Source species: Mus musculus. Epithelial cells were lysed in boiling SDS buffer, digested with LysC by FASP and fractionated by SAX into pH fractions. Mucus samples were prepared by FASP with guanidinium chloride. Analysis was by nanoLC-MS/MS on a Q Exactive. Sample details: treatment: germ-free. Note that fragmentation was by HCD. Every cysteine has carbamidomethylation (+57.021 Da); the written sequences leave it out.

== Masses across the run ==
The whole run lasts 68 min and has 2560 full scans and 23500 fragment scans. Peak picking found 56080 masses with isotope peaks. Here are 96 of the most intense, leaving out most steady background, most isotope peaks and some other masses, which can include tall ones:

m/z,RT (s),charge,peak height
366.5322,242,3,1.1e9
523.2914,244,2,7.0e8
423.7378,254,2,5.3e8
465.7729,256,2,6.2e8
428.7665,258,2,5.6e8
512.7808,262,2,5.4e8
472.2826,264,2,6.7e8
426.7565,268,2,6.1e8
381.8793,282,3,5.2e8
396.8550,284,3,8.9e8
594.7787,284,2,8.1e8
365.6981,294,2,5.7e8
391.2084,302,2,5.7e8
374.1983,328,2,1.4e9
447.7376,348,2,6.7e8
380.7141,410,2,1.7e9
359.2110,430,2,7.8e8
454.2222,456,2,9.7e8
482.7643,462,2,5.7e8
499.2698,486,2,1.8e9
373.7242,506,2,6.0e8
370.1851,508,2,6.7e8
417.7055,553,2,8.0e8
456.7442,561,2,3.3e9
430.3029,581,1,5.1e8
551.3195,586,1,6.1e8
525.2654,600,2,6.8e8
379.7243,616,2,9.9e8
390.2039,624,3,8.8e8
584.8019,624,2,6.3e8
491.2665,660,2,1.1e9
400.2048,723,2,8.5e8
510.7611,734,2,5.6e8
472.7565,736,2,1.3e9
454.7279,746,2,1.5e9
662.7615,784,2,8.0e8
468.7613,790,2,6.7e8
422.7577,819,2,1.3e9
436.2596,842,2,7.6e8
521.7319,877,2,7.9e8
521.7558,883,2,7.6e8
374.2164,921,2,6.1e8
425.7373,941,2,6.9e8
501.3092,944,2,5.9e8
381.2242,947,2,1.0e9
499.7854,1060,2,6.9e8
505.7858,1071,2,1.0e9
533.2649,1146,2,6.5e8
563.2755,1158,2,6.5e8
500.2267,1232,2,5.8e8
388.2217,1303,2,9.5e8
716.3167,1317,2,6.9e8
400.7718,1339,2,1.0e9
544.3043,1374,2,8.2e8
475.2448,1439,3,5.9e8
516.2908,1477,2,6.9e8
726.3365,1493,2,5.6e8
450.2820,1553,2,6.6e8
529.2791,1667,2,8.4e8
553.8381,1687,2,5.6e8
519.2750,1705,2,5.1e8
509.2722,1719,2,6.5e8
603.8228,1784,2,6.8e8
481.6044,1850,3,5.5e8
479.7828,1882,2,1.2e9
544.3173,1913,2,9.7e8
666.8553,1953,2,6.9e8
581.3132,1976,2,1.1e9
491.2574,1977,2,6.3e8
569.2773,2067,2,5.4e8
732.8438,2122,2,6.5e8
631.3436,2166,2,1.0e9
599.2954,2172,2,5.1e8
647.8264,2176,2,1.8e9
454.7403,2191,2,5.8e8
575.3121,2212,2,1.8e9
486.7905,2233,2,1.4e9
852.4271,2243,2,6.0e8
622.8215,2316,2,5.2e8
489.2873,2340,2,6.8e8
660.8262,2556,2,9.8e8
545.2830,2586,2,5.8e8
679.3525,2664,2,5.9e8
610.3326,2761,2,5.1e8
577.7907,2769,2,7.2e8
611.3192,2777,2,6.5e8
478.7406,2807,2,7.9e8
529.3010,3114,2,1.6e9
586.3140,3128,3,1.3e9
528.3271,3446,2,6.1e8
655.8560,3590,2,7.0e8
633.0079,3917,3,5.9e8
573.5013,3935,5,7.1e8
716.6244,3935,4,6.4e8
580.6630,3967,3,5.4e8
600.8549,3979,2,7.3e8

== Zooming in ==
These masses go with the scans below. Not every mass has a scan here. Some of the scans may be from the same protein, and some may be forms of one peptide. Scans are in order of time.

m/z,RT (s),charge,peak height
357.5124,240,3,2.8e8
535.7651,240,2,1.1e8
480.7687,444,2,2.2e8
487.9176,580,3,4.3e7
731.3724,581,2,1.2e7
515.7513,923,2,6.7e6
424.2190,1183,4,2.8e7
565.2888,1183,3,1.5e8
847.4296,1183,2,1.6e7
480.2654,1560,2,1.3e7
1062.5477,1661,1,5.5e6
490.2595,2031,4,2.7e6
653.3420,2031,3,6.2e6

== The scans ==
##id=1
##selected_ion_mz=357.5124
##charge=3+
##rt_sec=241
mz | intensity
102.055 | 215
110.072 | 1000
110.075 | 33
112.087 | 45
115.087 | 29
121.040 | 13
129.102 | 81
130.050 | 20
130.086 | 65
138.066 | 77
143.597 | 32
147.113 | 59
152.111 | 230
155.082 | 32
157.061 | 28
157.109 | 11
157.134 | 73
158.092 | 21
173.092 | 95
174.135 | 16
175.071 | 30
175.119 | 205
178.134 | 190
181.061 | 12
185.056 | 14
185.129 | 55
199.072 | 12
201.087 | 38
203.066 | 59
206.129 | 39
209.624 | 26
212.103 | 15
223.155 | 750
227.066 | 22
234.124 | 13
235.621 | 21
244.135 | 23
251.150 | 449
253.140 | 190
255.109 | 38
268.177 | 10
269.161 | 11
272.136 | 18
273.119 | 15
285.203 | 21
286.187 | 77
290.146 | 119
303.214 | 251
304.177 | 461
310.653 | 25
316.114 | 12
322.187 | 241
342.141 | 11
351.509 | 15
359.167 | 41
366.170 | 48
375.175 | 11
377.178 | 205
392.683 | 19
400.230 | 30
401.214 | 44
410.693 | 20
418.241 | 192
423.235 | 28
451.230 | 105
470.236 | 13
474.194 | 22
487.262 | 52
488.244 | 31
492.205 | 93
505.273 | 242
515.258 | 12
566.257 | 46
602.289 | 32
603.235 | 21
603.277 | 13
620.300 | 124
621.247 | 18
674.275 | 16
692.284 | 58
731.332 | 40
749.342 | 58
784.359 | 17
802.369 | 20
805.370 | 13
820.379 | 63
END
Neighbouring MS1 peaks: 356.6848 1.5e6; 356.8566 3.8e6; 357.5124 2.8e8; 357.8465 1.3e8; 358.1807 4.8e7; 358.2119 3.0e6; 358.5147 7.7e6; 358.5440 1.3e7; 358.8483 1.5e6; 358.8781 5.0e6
Assigned peaks:
147.11 → y1 +K
303.21 → y2 +R
152.11 → y2(2+)
418.24 → y3 +D
209.62 → y3(2+)
505.27 → y4 +S
253.14 → y4(2+)
620.30 → y5 +D
310.65 → y5(2+)
749.34 → y6 +E
375.18 → y6(2+)
820.38 → y7 +A
410.69 → y7(2+)
251.15 → b2 +HI
322.19 → b3 +A
451.23 → b4 +E
566.26 → b5 +D
129.10 → y1-18
130.09 → y1-17
285.20 → y2-18
286.19 → y2-17
143.60 → y2-17(2+)
400.23 → y3-18
401.21 → y3-17
487.26 → y4-18
488.24 → y4-17
244.14 → y4-18(2+)
602.29 → y5-18
603.28 → y5-17
731.33 → y6-18
366.17 → y6-18(2+)
802.37 → y7-18
304.18 → b3-18
223.16 → a2
423.24 → a4
351.51 → precursor-18(3+)
157.13 → internal-IA-28
173.09 → internal-AE-28
175.07 → internal-DS-28
185.06 → internal-DS-18
185.13 → internal-IA
201.09 → internal-AE
203.07 → internal-DS
272.14 → internal-DR
316.11 → internal-AED
359.17 → internal-SDR
474.19 → internal-DSDR
102.06 → immonium E
110.07 → immonium H
112.09 → immonium R-17
Peptide: HIAEDSDRK
Match confidence: very high
Other candidates: none
Protein: Tropomyosin beta chain (Tpm2, P58774)

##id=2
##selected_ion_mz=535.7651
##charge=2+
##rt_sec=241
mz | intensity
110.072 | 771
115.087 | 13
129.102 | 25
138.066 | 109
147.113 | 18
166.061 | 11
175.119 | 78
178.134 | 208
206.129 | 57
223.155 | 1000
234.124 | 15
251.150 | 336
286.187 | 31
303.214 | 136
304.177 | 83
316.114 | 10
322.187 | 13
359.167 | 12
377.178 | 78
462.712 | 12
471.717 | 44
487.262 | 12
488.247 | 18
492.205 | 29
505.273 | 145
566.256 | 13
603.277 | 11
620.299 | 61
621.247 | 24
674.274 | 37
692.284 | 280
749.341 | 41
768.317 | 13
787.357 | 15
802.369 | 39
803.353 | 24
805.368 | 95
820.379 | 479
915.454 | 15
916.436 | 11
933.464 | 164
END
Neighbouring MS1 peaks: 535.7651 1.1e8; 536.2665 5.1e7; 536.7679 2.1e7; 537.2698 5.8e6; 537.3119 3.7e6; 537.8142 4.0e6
Same neutral mass as scan 1, in a different charge state and at about the same time. Shared peaks include scan 1's b3, b5, y1, y2, y4, y5, y6 and y7.
Assigned peaks:
147.11 → y1 +K
303.21 → y2 +R
505.27 → y4 +SD
620.30 → y5 +D
749.34 → y6 +E
820.38 → y7 +A
933.46 → y8 +I
251.15 → b2 +HI
322.19 → b3 +A
566.26 → b5 +ED
768.32 → b7 +SD
462.71 → b8(2+) +R
129.10 → y1-18
286.19 → y2-17
487.26 → y4-18
488.25 → y4-17
603.28 → y5-17
802.37 → y7-18
803.35 → y7-17
915.45 → y8-18
916.44 → y8-17
304.18 → b3-18
223.16 → a2
316.11 → internal-AED
359.17 → internal-SDR
110.07 → immonium H
Peptide: HIAEDSDRK
Match confidence: very high
Other candidates: none
Protein: Tropomyosin beta chain (Tpm2, P58774)

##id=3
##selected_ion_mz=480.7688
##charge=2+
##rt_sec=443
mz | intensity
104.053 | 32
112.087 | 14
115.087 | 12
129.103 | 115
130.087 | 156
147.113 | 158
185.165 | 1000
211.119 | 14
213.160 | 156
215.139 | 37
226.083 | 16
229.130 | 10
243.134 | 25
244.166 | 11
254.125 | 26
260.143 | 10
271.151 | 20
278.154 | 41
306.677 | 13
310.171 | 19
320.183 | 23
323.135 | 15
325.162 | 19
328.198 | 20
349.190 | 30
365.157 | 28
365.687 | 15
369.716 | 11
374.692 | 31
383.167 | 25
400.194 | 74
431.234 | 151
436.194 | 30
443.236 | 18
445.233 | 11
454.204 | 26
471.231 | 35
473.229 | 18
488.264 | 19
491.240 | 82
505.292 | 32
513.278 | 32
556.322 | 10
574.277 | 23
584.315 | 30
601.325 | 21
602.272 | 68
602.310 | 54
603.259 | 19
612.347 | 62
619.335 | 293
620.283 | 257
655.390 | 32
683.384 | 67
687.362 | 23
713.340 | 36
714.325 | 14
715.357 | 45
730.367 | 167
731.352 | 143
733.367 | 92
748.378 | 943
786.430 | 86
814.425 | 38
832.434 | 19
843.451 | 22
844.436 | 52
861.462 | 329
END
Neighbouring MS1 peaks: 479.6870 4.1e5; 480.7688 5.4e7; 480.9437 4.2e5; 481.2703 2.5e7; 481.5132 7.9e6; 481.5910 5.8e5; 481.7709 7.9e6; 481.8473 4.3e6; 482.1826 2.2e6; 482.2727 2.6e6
Assigned peaks:
147.11 → y1 +K
278.15 → y2 +M
349.19 → y3 +A
505.29 → y4 +R
619.34 → y5 +N
310.17 → y5(2+)
748.38 → y6 +E
374.69 → y6(2+)
861.46 → y7 +I
431.23 → y7(2+)
213.16 → b2 +VI
612.35 → b5 +ENR
306.68 → b5(2+)
683.38 → b6 +A
814.43 → b7 +M
129.10 → y1-18
130.09 → y1-17
260.14 → y2-18
488.26 → y4-17
602.31 → y5-17
730.37 → y6-18
731.35 → y6-17
365.69 → y6-18(2+)
843.45 → y7-18
844.44 → y7-17
185.17 → a2
655.39 → a6
786.43 → a7
215.14 → internal-IE-28
243.13 → internal-IE
271.15 → internal-NR
400.19 → internal-ENR
471.23 → internal-ENRA
473.23 → internal-NRAM
513.28 → internal-IENR
104.05 → immonium M
112.09 → immonium R-17
Peptide: VIENRAMK
Match confidence: very high
Other candidates: none
Protein: Tropomyosin beta chain (Tpm2, P58774) (or a close relative)

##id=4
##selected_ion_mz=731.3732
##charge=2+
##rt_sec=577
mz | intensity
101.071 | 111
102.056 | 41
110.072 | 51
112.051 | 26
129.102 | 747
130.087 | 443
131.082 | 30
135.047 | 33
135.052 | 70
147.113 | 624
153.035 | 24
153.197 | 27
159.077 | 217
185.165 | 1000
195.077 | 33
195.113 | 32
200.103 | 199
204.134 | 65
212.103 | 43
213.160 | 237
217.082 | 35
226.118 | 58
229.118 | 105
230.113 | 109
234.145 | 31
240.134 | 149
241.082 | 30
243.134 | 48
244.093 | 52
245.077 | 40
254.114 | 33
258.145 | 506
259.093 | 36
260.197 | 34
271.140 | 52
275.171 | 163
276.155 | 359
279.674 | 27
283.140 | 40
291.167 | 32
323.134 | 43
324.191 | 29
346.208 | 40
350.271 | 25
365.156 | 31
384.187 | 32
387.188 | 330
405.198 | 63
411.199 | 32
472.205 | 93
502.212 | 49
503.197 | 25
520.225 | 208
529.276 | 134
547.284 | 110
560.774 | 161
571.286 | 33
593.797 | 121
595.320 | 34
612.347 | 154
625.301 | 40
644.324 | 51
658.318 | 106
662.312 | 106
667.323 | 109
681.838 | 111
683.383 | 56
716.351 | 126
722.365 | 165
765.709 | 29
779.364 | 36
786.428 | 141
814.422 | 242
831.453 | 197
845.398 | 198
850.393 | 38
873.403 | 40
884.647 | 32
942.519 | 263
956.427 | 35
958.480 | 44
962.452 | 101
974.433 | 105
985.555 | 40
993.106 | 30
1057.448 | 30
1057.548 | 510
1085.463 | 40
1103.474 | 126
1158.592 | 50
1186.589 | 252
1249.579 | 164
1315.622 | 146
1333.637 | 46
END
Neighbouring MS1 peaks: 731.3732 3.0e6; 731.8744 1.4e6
Against scan 3, this peptide measures about 501.21 Da heavier. Shared peaks include scan 3's b2, b5, b6, b7 and y1. Moved by the same mass, divided by the ion's charge: that scan's y2 to 779.36 (y6 here), y3 to 850.39 (y7 here), y5(2+) to 560.77 (y9(2+) here), y6 to 1249.58 (y10 here), y6(2+) to 625.30 (y10(2+) here).
Assigned peaks:
147.11 → y1 +K
276.16 → y2 +E
405.20 → y3 +E
520.23 → y4 +D
779.36 → y6 +MK
850.39 → y7 +A
560.77 → y9(2+) +NR
1249.58 → y10 +E
625.30 → y10(2+)
681.84 → y11(2+) +I
213.16 → b2 +VI
612.35 → b5 +ENR
683.38 → b6 +A
814.42 → b7 +M
942.52 → b8 +K
1057.55 → b9 +D
529.28 → b9(2+)
1186.59 → b10 +E
593.80 → b10(2+)
1315.62 → b11 +E
658.32 → b11(2+)
129.10 → y1-18
130.09 → y1-17
258.15 → y2-18
387.19 → y3-18
502.21 → y4-18
503.20 → y4-17
324.19 → b3-18
595.32 → b5-17
185.17 → a2
786.43 → a7
1158.59 → a10
722.37 → precursor-18(2+)
217.08 → internal-DE-28
241.08 → internal-EE-18
243.13 → internal-IE
244.09 → internal-EN
245.08 → internal-DE
259.09 → internal-EE
102.06 → immonium E
Peptide: VIENRAMKDEEK
Match confidence: very high
Other candidates: none
Protein: Tropomyosin beta chain (Tpm2, P58774) (or a close relative)

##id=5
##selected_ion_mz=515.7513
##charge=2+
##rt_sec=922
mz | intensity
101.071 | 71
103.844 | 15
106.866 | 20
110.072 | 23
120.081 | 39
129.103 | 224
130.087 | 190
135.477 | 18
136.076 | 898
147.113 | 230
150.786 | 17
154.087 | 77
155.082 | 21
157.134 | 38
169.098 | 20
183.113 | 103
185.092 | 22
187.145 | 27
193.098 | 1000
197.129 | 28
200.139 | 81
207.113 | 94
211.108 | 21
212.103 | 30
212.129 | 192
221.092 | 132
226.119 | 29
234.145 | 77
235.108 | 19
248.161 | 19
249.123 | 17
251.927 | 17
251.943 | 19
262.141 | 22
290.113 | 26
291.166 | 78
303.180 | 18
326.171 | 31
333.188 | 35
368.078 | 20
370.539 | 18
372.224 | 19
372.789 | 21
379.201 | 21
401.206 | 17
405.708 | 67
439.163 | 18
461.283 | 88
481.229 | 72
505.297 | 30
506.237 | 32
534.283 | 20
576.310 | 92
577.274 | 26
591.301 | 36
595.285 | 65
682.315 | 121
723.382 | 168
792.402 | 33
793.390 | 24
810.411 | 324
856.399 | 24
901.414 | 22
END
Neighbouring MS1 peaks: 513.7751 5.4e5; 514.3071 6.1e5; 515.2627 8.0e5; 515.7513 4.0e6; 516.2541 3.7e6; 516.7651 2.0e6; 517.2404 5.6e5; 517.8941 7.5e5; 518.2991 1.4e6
Assigned peaks:
147.11 → y1 +K
234.15 → y2 +S
461.28 → y4 +RA
576.31 → y5 +D
723.38 → y6 +F
810.41 → y7 +S
405.71 → y7(2+)
221.09 → b2 +GY
129.10 → y1-18
130.09 → y1-17
792.40 → y7-18
793.39 → y7-17
290.11 → b3-18
193.10 → a2
207.11 → internal-SF-28
235.11 → internal-SF
506.24 → internal-SFDR
120.08 → immonium F
136.08 → immonium Y
Peptide: GYSFDRASK
Match confidence: very high
Other candidates: none
Protein: Gasdermin-C2 (Gsdmc2, Q2KHK6) (or a close relative)

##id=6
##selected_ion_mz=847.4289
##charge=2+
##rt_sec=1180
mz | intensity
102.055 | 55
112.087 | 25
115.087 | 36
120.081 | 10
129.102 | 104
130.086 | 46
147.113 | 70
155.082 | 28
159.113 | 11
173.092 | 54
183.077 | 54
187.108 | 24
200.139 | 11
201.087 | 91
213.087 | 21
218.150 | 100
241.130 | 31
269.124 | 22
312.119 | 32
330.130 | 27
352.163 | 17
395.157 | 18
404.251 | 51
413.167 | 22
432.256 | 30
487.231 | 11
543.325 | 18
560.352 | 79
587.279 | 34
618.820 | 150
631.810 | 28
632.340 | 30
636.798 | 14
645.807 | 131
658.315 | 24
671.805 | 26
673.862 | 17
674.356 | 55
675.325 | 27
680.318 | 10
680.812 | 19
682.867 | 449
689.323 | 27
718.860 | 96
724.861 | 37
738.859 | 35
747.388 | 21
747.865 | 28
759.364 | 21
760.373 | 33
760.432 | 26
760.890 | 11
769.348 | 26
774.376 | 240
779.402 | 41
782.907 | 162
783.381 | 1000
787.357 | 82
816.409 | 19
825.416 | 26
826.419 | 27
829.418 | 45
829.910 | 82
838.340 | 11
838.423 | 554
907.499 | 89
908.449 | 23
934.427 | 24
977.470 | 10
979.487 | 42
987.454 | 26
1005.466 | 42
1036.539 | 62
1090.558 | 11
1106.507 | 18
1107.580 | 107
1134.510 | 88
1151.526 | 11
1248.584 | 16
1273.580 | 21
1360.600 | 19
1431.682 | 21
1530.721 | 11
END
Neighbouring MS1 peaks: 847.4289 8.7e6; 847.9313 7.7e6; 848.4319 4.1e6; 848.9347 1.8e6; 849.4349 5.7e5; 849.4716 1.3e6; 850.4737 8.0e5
Assigned peaks:
147.11 → y1 +K
218.15 → y2 +A
404.25 → y4 +SV
560.35 → y5 +R
760.43 → y7 +AE
907.50 → y8 +F
1036.54 → y9 +E
1107.58 → y10 +A
632.34 → y11(2+) +R
682.87 → y12(2+) +T
747.39 → y13(2+) +E
782.91 → y14(2+) +A
201.09 → b2 +EA
330.13 → b3 +E
587.28 → b5 +TR
658.32 → b6 +A
787.36 → b7 +E
934.43 → b8 +F
1005.47 → b9 +A
1134.51 → b10 +E
645.81 → b11(2+) +R
689.32 → b12(2+) +S
738.86 → b13(2+) +V
774.38 → b14(2+) +A
129.10 → y1-18
130.09 → y1-17
200.14 → y2-18
543.33 → y5-17
1090.56 → y10-17
673.86 → y12-18(2+)
674.36 → y12-17(2+)
183.08 → b2-18
312.12 → b3-18
413.17 → b4-18
769.35 → b7-18
987.45 → b9-18
1273.58 → b11-17
636.80 → b11-18(2+)
680.32 → b12-18(2+)
680.81 → b12-17(2+)
1530.72 → b14-17
102.06 → a1
173.09 → a2
759.36 → a7
977.47 → a9
1106.51 → a10
838.42 → precursor-18(2+)
159.11 → internal-SV-28
187.11 → internal-SV
112.09 → immonium R-17
120.08 → immonium F
Peptide: EAETRAEFAERSVAK
Match confidence: very high
Other candidates: none
Protein: Tropomyosin beta chain (Tpm2, P58774) (or a close relative)

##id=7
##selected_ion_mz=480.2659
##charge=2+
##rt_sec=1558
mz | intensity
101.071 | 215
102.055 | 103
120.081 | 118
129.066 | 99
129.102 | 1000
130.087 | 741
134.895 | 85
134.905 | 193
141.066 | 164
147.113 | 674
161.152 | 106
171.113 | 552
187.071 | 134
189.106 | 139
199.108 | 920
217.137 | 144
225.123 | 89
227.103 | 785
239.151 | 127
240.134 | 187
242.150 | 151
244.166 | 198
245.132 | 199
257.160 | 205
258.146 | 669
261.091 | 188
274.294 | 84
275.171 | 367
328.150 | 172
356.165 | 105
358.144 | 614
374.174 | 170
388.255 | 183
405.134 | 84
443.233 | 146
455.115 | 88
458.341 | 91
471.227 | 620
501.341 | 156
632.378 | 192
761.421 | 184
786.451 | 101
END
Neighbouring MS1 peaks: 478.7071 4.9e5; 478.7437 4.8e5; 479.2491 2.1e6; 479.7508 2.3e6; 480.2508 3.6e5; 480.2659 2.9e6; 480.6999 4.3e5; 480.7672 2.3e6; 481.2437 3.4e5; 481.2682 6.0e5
Assigned peaks:
147.11 → y1 +K
275.17 → y2 +Q
388.26 → y3 +I
501.34 → y4 +I
632.38 → y5 +M
761.42 → y6 +E
199.11 → b2 +TP
328.15 → b3 +E
129.10 → y1-18
130.09 → y1-17
257.16 → y2-18
258.15 → y2-17
171.11 → a2
217.14 → internal-MI-28
227.10 → internal-PE
242.15 → internal-IQ
245.13 → internal-MI
261.09 → internal-EM
356.17 → internal-EMI-18
358.14 → internal-PEM
374.17 → internal-EMI
471.23 → internal-PEMI
101.07 → immonium Q
102.06 → immonium E
Peptide: TPEMIIQK
Match confidence: high
Other candidates: none

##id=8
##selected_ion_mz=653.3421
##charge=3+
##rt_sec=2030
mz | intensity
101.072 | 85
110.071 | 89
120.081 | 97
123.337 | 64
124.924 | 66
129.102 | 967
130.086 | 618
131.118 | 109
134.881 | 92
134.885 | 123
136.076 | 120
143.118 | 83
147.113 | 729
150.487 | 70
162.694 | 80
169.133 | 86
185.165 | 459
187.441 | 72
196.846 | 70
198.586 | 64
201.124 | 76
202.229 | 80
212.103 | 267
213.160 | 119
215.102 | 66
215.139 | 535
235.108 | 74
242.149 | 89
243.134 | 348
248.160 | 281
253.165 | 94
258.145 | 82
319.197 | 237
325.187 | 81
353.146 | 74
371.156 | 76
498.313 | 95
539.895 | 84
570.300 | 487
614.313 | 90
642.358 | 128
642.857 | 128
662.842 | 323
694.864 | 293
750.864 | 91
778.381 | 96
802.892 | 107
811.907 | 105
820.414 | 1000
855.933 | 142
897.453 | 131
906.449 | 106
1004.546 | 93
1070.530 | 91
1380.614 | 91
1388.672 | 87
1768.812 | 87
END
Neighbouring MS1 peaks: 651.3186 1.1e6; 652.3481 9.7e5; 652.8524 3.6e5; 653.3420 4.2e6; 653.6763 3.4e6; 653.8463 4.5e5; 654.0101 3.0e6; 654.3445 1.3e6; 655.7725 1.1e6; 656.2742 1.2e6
Assigned peaks:
147.11 → y1 +K
248.16 → y2 +T
319.20 → y3 +A
694.86 → y12(2+)
242.15 → b2 +LQ
570.30 → b5 +GRD
662.84 → b11(2+)
820.41 → b14(2+) +LSD
855.93 → b15(2+) +A
906.45 → b16(2+) +T
129.10 → y1-18
130.09 → y1-17
811.91 → b14-17(2+)
897.45 → b16-18(2+)
201.12 → internal-LS
101.07 → immonium Q
Peptide: LQGRDLRPVECLSDATK
Match confidence: high
Other candidates: none
Protein: Gasdermin-C2 (Gsdmc2, Q2KHK6) (or a close relative)

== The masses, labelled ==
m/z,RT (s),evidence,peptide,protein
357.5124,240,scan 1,HIAEDSDRK,Tpm2
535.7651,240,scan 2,HIAEDSDRK,Tpm2
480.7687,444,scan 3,VIENRAMK,Tpm2 (or a close relative)
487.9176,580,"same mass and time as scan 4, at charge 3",VIENRAMKDEEK,Tpm2 (or a close relative)
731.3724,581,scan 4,VIENRAMKDEEK,Tpm2 (or a close relative)
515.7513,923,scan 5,GYSFDRASK,Gsdmc2 (or a close relative)
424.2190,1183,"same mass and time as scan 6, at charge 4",EAETRAEFAERSVAK,Tpm2 (or a close relative)
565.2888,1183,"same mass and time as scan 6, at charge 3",EAETRAEFAERSVAK,Tpm2 (or a close relative)
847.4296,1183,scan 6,EAETRAEFAERSVAK,Tpm2 (or a close relative)
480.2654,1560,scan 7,TPEMIIQK,-
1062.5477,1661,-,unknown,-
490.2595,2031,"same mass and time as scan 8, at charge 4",LQGRDLRPVECLSDATK,Gsdmc2 (or a close relative)
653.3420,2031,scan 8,LQGRDLRPVECLSDATK,Gsdmc2 (or a close relative)

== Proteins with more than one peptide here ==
- Scans 1, 2, 3, 4 and 6: 4 peptides of Tropomyosin beta chain (Tpm2, P58774). These scans cover residues 129-140, 153-161 and 234-248 of its 284 residues. 3 of the peptides could also come from a close relative.
- Scans 5 and 8: 2 peptides of Gasdermin-C2 (Gsdmc2, Q2KHK6). These scans cover residues 2-10 and 16-32 of its 480 residues. Each could also come from a close relative.